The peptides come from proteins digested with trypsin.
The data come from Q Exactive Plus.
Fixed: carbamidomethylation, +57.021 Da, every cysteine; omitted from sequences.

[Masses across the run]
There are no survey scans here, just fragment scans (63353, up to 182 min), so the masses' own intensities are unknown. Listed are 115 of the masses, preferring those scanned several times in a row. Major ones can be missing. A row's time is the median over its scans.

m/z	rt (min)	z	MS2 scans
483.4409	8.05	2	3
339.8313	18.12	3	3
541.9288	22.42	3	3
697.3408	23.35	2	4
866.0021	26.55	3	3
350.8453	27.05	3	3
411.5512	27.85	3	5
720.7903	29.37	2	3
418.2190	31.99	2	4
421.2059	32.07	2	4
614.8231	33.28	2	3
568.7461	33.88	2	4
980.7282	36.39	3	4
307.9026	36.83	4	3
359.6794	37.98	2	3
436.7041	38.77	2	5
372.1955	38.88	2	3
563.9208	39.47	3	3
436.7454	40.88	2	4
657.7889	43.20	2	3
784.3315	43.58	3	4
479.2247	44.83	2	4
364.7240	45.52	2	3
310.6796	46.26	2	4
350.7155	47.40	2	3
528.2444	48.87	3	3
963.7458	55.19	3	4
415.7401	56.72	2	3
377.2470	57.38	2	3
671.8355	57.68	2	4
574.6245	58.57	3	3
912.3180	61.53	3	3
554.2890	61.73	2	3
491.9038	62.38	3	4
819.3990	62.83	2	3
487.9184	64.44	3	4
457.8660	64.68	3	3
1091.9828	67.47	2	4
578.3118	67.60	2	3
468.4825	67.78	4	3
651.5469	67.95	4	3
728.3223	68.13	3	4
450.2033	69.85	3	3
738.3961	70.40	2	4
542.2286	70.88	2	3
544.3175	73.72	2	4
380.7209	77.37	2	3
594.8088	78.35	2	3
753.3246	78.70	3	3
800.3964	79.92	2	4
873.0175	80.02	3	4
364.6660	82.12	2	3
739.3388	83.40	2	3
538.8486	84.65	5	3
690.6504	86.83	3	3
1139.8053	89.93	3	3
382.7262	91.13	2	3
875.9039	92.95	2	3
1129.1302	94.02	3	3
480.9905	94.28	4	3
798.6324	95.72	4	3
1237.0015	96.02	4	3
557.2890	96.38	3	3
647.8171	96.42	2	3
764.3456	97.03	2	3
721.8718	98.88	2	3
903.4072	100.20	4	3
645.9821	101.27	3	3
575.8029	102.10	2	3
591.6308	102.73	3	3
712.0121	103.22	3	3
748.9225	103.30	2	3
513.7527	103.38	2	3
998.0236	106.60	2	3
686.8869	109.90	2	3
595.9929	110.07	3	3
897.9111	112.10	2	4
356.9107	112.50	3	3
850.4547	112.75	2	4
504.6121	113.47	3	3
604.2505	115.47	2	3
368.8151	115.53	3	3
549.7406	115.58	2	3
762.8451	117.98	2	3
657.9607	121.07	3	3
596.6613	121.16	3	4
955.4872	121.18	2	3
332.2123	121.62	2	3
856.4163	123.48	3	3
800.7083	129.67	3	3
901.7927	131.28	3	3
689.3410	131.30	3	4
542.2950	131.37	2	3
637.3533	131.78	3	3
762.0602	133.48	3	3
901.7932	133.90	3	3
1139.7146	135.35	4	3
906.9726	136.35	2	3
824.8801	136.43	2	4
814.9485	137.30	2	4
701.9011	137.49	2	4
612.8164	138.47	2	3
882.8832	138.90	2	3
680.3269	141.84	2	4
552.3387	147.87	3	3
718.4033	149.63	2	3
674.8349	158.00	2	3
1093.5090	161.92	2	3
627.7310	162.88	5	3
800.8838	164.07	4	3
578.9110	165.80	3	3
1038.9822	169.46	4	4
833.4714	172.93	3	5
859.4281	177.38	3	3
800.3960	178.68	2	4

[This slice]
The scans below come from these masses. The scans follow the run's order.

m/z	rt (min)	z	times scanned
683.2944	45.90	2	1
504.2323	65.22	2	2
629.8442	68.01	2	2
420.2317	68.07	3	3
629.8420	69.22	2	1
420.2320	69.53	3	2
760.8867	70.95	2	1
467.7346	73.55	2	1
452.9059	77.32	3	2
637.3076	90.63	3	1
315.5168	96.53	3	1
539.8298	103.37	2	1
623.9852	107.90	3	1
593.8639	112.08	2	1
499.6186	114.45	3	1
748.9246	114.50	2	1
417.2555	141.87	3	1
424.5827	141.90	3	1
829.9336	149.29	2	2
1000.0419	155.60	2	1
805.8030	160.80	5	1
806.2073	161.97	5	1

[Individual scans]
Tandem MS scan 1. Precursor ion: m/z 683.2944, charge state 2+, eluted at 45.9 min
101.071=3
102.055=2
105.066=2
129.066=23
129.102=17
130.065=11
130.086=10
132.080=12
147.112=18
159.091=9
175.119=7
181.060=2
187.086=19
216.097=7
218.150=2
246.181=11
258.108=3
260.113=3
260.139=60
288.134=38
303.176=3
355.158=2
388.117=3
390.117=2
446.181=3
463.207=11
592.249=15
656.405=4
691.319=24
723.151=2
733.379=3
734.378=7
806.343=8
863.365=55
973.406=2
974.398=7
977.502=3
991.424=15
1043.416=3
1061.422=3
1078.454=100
Match: TWSQGDVECQR
Conf.: 0.99
Fragment annotation:
mz,ion
175.119,y1
303.176,y2
463.207,y3
592.249,y4
691.319,y5
806.343,y6
863.365,y7
991.424,y8
1078.454,y9
288.134,b2
446.181,y3-NH3
973.406,y8-H2O
974.398,y8-NH3
1061.422,y9-NH3
260.139,a2
216.097,int SQ
101.071,Q immonium
102.055,E immonium
159.091,W immonium

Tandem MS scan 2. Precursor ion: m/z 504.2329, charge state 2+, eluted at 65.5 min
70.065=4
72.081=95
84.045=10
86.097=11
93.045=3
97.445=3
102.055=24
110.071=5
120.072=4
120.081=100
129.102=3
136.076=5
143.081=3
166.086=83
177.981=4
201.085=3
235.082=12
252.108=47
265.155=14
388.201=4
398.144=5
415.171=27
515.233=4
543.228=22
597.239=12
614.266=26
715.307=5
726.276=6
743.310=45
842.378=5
Match: NHYQAEVF
Conf.: 0.99
Fragment annotation:
mz,ion
166.086,y1
265.155,y2
252.108,b2
415.171,b3
543.228,b4
614.266,b5
743.310,b6
842.378,b7
235.082,b2-NH3
398.144,b3-NH3
597.239,b5-NH3
726.276,b6-NH3
515.233,a4
201.085,int AE
72.081,V immonium
84.045,E-H2O immonium
102.055,E immonium
110.071,H immonium
120.081,F immonium
136.076,Y immonium

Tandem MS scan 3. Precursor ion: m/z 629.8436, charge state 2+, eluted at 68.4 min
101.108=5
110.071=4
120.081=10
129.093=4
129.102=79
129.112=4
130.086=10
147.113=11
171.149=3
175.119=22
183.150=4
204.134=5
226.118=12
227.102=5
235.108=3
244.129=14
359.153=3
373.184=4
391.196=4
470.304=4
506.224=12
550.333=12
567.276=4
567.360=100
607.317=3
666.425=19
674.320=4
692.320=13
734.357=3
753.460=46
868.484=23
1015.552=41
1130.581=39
Match: KDFDSVPPVVR
Conf.: 0.99
Fragment annotation:
mz,ion
175.119,y1
470.304,y4
567.360,y5
666.425,y6
753.460,y7
868.484,y8
1015.552,y9
1130.581,y10
244.129,b2
391.196,b3
506.224,b4
692.320,b6
550.333,y5-NH3
226.118,b2-H2O
227.102,b2-NH3
373.184,b3-H2O
674.320,b6-H2O
101.108,a1
120.081,F immonium
129.112,R immonium

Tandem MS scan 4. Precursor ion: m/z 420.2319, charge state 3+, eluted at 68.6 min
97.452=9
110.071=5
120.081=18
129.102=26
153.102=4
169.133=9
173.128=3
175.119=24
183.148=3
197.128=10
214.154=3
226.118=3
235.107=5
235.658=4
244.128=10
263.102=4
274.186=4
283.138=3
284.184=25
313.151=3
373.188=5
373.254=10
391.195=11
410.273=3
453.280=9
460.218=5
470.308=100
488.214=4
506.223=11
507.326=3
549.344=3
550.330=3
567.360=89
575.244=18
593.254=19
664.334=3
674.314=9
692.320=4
The same neutral mass as scan 3, in a different charge state and at about the same time. The peaks in common include that scan's b2, b3, b4, b6, y1, y4 and y5.
Match: KDFDSVPPVVR
Conf.: 0.99
Fragment annotation:
mz,ion
175.119,y1
274.186,y2
373.254,y3
470.308,y4
235.658,y4^2
567.360,y5
284.184,y5^2
244.128,b2
391.195,b3
506.223,b4
593.254,b5
692.320,b6
453.280,y4-NH3
550.330,y5-NH3
226.118,b2-H2O
373.188,b3-H2O
488.214,b4-H2O
575.244,b5-H2O
674.314,b6-H2O
169.133,int VP-CO
197.128,int VP
235.107,int DF-CO
263.102,int DF
120.081,F immonium

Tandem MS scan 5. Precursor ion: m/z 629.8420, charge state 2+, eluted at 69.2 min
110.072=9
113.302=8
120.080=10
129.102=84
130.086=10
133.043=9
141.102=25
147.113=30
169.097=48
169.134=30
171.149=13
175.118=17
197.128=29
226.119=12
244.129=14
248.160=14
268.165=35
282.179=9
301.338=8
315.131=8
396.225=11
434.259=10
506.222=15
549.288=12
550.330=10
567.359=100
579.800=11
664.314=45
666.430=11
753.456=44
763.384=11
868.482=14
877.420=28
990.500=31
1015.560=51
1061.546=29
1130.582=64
Same precursor as scan 3. Recurring here: that scan's b4, y1, y5, y6, y7, y8, y9 and y10.
Match: KDFDSVPPVVR
Conf.: 0.99
Fragment annotation:
mz,ion
175.118,y1
567.359,y5
666.430,y6
753.456,y7
868.482,y8
1015.560,y9
1130.582,y10
244.129,b2
506.222,b4
550.330,y5-NH3
226.119,b2-H2O
120.080,F immonium

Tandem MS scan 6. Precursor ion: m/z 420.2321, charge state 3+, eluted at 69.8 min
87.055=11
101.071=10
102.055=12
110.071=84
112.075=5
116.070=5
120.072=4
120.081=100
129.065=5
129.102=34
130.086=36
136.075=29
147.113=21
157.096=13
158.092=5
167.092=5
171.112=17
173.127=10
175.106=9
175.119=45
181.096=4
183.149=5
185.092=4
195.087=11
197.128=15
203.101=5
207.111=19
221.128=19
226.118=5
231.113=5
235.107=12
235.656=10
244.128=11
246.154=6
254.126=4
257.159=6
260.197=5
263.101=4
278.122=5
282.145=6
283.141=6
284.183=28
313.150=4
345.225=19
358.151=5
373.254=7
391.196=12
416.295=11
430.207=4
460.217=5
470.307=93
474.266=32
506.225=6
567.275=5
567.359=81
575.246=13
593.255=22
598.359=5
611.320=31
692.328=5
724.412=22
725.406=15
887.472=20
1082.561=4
Same precursor as scan 4. Recurring here: scan 4's b5, b6, y1, y3, y4, y4^2, y5 and y5^2.
Match: KDFDSVPPVVR
Conf.: 0.99
Fragment annotation:
mz,ion
175.119,y1
373.254,y3
470.307,y4
235.656,y4^2
567.359,y5
284.183,y5^2
244.128,b2
391.196,b3
506.225,b4
593.255,b5
692.328,b6
158.092,y1-NH3
257.159,y2-NH3
226.118,b2-H2O
575.246,b5-H2O
197.128,int VP
235.107,int DF-CO
263.101,int DF
120.081,F immonium

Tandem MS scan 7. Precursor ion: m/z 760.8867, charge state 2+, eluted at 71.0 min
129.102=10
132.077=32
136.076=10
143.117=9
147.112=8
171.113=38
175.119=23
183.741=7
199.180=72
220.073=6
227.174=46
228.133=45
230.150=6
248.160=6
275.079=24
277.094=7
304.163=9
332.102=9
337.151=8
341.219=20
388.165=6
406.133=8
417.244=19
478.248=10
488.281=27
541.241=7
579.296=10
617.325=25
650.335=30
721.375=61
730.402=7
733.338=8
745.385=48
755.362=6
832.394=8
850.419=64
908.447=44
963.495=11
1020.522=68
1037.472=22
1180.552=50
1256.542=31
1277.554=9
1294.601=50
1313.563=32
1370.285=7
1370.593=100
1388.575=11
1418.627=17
Match: ILNCGLEAATTETK
Conf.: 0.99
Fragment annotation:
mz,ion
147.112,y1
248.160,y2
478.248,y4
579.296,y5
650.335,y6
721.375,y7
850.419,y8
963.495,y9
1020.522,y10
1180.552,y11
1294.601,y12
227.174,b2
341.219,b3
129.102,y1-H2O
230.150,y2-H2O
832.394,y8-H2O
1277.554,y12-NH3
541.241,b5-NH3
199.180,a2
143.117,int GL-CO
171.113,int GL
228.133,int LN
275.079,int NC
332.102,int NCG
388.165,int LNC

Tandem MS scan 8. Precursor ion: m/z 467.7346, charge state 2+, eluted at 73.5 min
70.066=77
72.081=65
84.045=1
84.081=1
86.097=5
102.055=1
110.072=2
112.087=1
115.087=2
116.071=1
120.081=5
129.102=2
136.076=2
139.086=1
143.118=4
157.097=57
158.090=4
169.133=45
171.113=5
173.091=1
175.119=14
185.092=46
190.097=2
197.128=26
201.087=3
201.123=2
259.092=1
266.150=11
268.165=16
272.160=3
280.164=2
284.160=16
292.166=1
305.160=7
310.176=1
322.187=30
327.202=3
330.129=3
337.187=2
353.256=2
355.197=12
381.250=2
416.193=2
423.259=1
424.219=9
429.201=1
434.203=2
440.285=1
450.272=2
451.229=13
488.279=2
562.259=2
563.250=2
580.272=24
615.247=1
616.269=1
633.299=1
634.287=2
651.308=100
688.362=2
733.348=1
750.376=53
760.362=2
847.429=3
Match: SPVSSSSQR
Conf.: 0.30
Close rivals: something else, 0.70
Fragment annotation:
mz,ion
175.119,y1
651.308,y6
750.376,y7
847.429,y8
424.219,y8^2
185.092,b2
284.160,b3
760.362,b8
158.090,y1-NH3
633.299,y6-H2O
634.287,y6-NH3
733.348,y7-NH3
266.150,b3-H2O
157.097,a2
169.133,int PV-CO
197.128,int PV
70.066,P immonium
72.081,V immonium
84.045,Q-NH3 immonium
112.087,R-NH3 immonium

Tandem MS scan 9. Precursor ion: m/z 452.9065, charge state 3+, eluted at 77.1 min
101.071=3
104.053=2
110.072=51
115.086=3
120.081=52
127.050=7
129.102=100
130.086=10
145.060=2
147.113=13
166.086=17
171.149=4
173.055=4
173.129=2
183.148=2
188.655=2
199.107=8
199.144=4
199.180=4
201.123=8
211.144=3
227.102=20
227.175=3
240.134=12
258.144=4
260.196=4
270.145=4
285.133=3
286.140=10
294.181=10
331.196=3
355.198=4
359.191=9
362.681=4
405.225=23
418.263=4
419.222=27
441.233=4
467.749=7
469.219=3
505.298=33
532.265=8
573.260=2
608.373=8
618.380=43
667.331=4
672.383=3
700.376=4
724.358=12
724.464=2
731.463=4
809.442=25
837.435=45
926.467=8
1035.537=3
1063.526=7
Match: HFRPEGLPEKF
Conf.: 0.99
Fragment annotation:
mz,ion
166.086,y1
294.181,y2
285.133,b2
441.233,b3
667.331,b5
724.358,b6
362.681,b6^2
837.435,b7
419.222,b7^2
467.749,b8^2
1063.526,b9
532.265,b9^2
672.383,y6-H2O
809.442,a7
1035.537,a9
355.198,int PEK
110.072,H immonium
120.081,F immonium

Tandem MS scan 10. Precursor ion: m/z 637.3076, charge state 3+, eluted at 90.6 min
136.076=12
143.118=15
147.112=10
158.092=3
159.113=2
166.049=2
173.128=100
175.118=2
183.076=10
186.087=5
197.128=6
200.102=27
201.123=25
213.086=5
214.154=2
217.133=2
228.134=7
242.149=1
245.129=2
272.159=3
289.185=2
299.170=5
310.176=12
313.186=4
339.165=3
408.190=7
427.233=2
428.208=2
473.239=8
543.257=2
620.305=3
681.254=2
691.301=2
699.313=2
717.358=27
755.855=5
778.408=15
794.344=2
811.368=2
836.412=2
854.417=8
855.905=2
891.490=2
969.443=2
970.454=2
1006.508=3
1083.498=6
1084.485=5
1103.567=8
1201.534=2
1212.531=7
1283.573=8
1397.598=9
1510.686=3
Match: SIAQLNAENDHPFYYK
Conf.: 0.99
Fragment annotation:
mz,ion
147.112,y1
310.176,y2
473.239,y3
620.305,y4
717.358,y5
854.417,y6
969.443,y7
1083.498,y8
1212.531,y9
1283.573,y10
1397.598,y11
699.313,y11^2
1510.686,y12
755.855,y12^2
201.123,b2
272.159,b3
811.368,y13-NH3^2
173.128,a2
158.092,int NA-CO
186.087,int NA
200.102,int AQ
214.154,int QL-CO
217.133,int PF-CO
228.134,int LN
242.149,int QL
245.129,int PF
299.170,int LNA
313.186,int IAQ
408.190,int PFY
136.076,Y immonium
970.454,y7 M+1

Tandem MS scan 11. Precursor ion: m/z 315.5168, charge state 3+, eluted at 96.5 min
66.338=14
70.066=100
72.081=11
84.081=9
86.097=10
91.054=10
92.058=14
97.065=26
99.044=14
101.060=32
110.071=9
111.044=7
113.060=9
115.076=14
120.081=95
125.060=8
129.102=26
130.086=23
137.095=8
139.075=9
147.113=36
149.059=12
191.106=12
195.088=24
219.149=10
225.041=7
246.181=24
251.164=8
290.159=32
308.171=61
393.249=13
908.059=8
Match: HGIPFFVK
Conf.: 0.99
Fragment annotation:
mz,ion
147.113,y1
246.181,y2
393.249,y3
195.088,b2
308.171,b3
129.102,y1-H2O
130.086,y1-NH3
290.159,b3-H2O
70.066,P immonium
72.081,V immonium
84.081,K-NH3 immonium
86.097,L/I immonium
110.071,H immonium
120.081,F immonium

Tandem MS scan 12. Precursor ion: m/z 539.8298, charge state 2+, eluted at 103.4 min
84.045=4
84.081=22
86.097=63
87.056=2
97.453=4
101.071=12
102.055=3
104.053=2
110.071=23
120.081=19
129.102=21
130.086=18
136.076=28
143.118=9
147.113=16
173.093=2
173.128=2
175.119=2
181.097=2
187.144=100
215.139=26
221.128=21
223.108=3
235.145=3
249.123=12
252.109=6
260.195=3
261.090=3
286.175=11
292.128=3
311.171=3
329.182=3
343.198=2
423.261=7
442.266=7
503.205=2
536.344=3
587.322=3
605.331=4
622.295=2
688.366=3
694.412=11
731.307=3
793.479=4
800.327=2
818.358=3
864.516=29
Match: TIAVSALYIK
Conf.: 0.99
Fragment annotation:
mz,ion
147.113,y1
260.195,y2
423.261,y3
536.344,y4
694.412,y6
793.479,y7
864.516,y8
215.139,b2
286.175,b3
129.102,y1-H2O
130.086,y1-NH3
187.144,a2
329.182,int AVSA
84.081,K-NH3 immonium
86.097,L/I immonium
136.076,Y immonium

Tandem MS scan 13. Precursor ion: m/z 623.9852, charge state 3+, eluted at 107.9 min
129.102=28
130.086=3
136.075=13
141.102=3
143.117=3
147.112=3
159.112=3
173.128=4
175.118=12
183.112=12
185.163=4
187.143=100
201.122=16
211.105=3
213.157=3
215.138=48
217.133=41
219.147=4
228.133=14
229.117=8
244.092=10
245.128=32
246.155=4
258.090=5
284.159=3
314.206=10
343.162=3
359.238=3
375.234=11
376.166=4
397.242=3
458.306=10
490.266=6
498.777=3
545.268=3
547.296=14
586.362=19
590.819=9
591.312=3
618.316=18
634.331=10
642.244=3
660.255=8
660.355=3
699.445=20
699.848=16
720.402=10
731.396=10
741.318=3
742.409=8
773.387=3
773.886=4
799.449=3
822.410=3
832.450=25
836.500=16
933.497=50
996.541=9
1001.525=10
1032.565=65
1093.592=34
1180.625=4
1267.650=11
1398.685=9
Match: INPFMSSPCHIQVIAR
Conf.: 0.99
Fragment annotation:
mz,ion
175.118,y1
246.155,y2
359.238,y3
458.306,y4
586.362,y5
699.445,y6
836.500,y7
996.541,y8
498.777,y8^2
1093.592,y9
547.296,y9^2
1180.625,y10
590.819,y10^2
1267.650,y11
634.331,y11^2
1398.685,y12
699.848,y12^2
773.387,y13^2
228.133,b2
490.266,y8-NH3^2
211.105,b2-NH3
618.316,prec-NH3^3
376.166,int PFM
773.886,y13^2 M+1

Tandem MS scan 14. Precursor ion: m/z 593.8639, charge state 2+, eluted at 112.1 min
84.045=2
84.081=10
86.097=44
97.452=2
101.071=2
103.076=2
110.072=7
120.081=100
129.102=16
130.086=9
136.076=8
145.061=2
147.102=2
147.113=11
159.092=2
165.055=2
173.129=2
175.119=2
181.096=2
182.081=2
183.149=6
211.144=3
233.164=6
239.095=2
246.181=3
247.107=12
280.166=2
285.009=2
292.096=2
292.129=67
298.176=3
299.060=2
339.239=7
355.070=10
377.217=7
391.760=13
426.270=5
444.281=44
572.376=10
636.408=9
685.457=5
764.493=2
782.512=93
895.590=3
Match: SGFIPLKPTVK
Conf.: 0.99
Fragment annotation:
mz,ion
147.113,y1
246.181,y2
444.281,y4
572.376,y5
685.457,y6
782.512,y7
391.760,y7^2
895.590,y8
145.061,b2
292.129,b3
129.102,y1-H2O
130.086,y1-NH3
426.270,y4-H2O
183.149,int IP-CO
211.144,int IP
280.166,int PTV-H2O
298.176,int PTV
339.239,int PLK
636.408,int PLKPTV
84.081,K-NH3 immonium
86.097,L/I immonium
120.081,F immonium

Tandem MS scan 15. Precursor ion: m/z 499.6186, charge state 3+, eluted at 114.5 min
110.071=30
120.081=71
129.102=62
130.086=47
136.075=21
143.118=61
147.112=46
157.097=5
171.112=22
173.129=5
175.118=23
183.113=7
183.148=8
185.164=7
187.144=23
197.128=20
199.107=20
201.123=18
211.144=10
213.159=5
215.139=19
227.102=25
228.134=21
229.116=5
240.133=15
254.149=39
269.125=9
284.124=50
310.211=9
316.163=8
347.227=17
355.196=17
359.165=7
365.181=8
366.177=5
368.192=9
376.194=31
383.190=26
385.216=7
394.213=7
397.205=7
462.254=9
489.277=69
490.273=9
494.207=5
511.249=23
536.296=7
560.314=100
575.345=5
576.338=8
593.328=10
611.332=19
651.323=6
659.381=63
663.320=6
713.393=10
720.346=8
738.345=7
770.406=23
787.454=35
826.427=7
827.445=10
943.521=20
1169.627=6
Match: ITIPEGVQVAINSR
Conf.: 0.99
Fragment annotation:
mz,ion
175.118,y1
376.194,y3
489.277,y4
560.314,y5
659.381,y6
943.521,y9
1169.627,y11
215.139,b2
611.332,b6
359.165,y3-NH3
770.406,y7-NH3
385.216,y7-H2O^2
197.128,b2-H2O
310.211,b3-H2O
593.328,b6-H2O
187.144,a2
284.124,int PEG
383.190,int PEGV
397.205,int IPEG
511.249,int PEGVQ

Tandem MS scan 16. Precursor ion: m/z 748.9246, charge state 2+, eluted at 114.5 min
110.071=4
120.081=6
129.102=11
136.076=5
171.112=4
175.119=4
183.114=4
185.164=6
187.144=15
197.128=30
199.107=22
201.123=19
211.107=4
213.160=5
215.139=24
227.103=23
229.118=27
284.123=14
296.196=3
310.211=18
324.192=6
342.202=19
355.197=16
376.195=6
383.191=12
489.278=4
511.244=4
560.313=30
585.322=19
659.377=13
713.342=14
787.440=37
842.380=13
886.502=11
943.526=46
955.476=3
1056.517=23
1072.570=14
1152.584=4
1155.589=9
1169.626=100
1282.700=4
The same neutral mass as scan 15, in a different charge state and at about the same time. The peaks in common include that scan's b2, y1, y3, y4, y5, y6, y9 and y11.
Match: ITIPEGVQVAINSR
Conf.: 0.99
Fragment annotation:
mz,ion
175.119,y1
376.195,y3
489.278,y4
560.313,y5
659.377,y6
787.440,y7
886.502,y8
943.526,y9
1072.570,y10
1169.626,y11
585.322,y11^2
1282.700,y12
215.139,b2
1152.584,y11-NH3
197.128,b2-H2O
310.211,b3-H2O
187.144,a2
171.112,int VA
199.107,int PE-CO
227.103,int PE
284.123,int PEG
383.191,int PEGV

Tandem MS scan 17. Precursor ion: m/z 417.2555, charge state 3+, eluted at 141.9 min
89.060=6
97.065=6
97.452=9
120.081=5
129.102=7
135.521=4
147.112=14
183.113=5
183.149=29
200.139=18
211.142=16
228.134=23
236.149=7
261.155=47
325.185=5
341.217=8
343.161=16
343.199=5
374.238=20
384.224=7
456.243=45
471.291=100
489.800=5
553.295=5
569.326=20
Match: INIDIPLPLGGK
Conf.: 0.99
Fragment annotation:
mz,ion
147.112,y1
261.155,y3
374.238,y4
471.291,y5
236.149,y5^2
228.134,b2
341.217,b3
456.243,b4
569.326,b5
129.102,y1-H2O
200.139,a2
183.149,int IP-CO
211.142,int IP
325.185,int PLGG
343.161,int NID

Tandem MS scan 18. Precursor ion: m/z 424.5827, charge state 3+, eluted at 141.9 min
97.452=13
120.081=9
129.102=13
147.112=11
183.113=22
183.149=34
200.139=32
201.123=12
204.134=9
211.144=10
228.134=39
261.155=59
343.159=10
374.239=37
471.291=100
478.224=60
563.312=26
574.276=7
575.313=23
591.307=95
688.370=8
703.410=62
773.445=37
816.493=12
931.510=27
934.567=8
Against scan 17, this peptide measures about 21.98 Da heavier. Shared peaks include scan 17's b2, y1, y3, y4 and y5. Shifted by that mass: scan 17's b4 to 478.224, b5 to 591.307.
Match: INIDIPLPLGGK plus a sodium ion in place of a proton (+21.982 Da), site not determined
Conf.: 0.90
Fragment annotation:
mz,ion
147.112,y1
204.134,y2
261.155,y3
374.239,y4
471.291,y5
931.510,y9
228.134,b2
478.224,b4
591.307,b5
688.370,b6
129.102,y1-H2O
574.276,b5-NH3
200.139,a2
563.312,a5
183.149,int IP-CO
211.144,int IP

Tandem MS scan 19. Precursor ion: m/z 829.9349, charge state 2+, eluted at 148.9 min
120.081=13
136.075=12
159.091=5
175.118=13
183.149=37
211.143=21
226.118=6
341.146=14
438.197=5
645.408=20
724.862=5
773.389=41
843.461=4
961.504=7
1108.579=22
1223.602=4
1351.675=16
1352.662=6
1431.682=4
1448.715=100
Match: LPPGADFSNDLMLLR
Conf.: 0.50
Close rivals: IPPGADFSNDLMLLR, 0.50
Mass alone cannot separate the I and L versions.
Fragment annotation (first sequence):
mz,ion
175.118,y1
645.408,y5
961.504,y8
1108.579,y9
1223.602,y10
1448.715,y13
724.862,y13^2
773.389,y14^2
211.143,b2
1431.682,y13-NH3
183.149,a2
226.118,int PGA
341.146,int PGAD
438.197,int PPGAD
120.081,F immonium

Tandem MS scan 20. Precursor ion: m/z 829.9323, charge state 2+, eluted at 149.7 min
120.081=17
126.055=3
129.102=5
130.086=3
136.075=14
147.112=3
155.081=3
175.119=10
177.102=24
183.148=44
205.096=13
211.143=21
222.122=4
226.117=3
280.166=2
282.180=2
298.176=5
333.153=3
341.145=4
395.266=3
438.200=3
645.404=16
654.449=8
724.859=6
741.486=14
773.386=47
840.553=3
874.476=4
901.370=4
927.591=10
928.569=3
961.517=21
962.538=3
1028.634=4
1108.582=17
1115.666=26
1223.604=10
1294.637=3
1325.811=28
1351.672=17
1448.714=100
Match: LPPGADFSNDLMLLR
Conf.: 0.50
Close rivals: IPPGADFSNDLMLLR, 0.50
Mass alone cannot separate the I and L versions.
Fragment annotation (first sequence):
mz,ion
175.119,y1
645.404,y5
874.476,y7
961.517,y8
1108.582,y9
1223.604,y10
1294.637,y11
1351.672,y12
1448.714,y13
724.859,y13^2
773.386,y14^2
211.143,b2
183.148,a2
155.081,int PG
226.117,int PGA
341.145,int PGAD
438.200,int PPGAD
120.081,F immonium

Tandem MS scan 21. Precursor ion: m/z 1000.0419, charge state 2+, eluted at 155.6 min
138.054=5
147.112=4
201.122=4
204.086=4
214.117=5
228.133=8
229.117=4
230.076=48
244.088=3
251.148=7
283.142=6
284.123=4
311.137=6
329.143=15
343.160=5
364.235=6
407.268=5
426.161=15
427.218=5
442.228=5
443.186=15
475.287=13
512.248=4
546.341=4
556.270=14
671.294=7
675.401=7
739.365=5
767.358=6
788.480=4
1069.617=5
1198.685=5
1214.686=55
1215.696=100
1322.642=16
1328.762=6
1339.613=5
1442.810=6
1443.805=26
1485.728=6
Match: DNVNIDIPSLELSITNIK via the M+1 peak
Conf.: 0.99
Fragment annotation:
mz,ion
147.112,y1
475.287,y4
675.401,y6
788.480,y7
1214.686,y11
1442.810,y13
230.076,b2
329.143,b3
443.186,b4
556.270,b5
671.294,b6
311.137,b3-H2O
426.161,b4-NH3
767.358,b7-NH3
201.122,int SL
214.117,int NV
228.133,int NI
229.117,int ID
343.160,int NID
427.218,int PSLE
442.228,int VNID
1215.696,y11 M+1
1443.805,y13 M+1

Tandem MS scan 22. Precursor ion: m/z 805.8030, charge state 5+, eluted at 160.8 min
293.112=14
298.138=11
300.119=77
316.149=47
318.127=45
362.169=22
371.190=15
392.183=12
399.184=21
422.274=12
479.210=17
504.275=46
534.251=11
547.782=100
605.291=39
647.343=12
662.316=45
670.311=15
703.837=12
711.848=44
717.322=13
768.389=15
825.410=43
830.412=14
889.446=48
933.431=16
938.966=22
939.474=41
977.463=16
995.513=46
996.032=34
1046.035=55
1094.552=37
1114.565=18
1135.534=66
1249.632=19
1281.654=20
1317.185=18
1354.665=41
Match: TESVEYVDDNKLAGYLHTLVQNLVNN(deam)GYVRDETVR
Conf.: 0.90
Fragment annotation:
mz,ion
504.275,y4
1094.552,y9
547.782,y9^2
605.291,y10^2
662.316,y11^2
711.848,y12^2
768.389,y13^2
825.410,y14^2
889.446,y15^2
938.966,y16^2
995.513,y17^2
1046.035,y18^2
1114.565,y19^2
318.127,b3
939.474,b25^3
300.119,b3-H2O
399.184,b4-H2O
293.112,int EY
298.138,int ESV-H2O
316.149,int ESV
479.210,int SVEY

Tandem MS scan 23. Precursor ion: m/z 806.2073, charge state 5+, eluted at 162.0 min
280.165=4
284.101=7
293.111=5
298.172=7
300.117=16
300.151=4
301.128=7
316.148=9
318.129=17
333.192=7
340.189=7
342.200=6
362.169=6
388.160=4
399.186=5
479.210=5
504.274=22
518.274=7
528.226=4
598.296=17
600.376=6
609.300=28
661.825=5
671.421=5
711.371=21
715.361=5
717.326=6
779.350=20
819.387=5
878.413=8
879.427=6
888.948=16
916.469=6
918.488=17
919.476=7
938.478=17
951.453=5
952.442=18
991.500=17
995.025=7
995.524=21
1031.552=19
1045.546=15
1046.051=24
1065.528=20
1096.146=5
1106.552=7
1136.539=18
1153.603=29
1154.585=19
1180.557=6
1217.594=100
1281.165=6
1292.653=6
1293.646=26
Match: TESVEYVDDNKLAGYLHTLVQNLVNNGYVRDETVR via the M+3 peak
Conf.: 0.50
Close rivals: TESVEYVDDN(deam)KLAGYLHTLVQNLVNNGYVRDETVR via the M+2 peak, 0.05; something else, 0.45
Deamidation and a 13C precursor both add about 1 Da.
Fragment annotation (first sequence):
mz,ion
504.274,y4
661.825,y11^2
888.948,y15^2
938.478,y16^2
995.025,y17^2
1045.546,y18^2
318.129,b3
300.117,b3-H2O
399.186,b4-H2O
528.226,b5-H2O
1293.646,b23-NH3^2
316.148,int ESV
479.210,int SVEY
995.524,y17^2 M+1
1046.051,y18^2 M+1

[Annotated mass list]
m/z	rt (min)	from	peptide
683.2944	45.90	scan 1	TWSQGDVECQR
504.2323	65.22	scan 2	NHYQAEVF
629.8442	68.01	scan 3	KDFDSVPPVVR
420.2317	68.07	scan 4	KDFDSVPPVVR
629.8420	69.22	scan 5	KDFDSVPPVVR
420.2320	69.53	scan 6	KDFDSVPPVVR
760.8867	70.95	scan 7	ILNCGLEAATTETK
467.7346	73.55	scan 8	SPVSSSSQR (only a guess)
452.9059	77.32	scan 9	HFRPEGLPEKF
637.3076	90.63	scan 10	SIAQLNAENDHPFYYK
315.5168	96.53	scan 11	HGIPFFVK
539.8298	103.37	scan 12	TIAVSALYIK
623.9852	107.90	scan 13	INPFMSSPCHIQVIAR
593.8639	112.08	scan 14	SGFIPLKPTVK
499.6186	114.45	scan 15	ITIPEGVQVAINSR
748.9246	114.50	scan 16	ITIPEGVQVAINSR
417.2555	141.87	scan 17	INIDIPLPLGGK
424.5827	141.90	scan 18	INIDIPLPLGGK with a sodium ion in place of a proton (+21.982 Da) (unlocalised)
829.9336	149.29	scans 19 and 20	LPPGADFSNDLMLLR (I or L uncertain)
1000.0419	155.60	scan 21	DNVNIDIPSLELSITNIK via the M+1 peak
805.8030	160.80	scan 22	TESVEYVDDNKLAGYLHTLVQNLVNN(deam)GYVRDETVR
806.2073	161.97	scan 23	TESVEYVDDNKLAGYLHTLVQNLVNNGYVRDETVR via the M+3 peak (uncertain)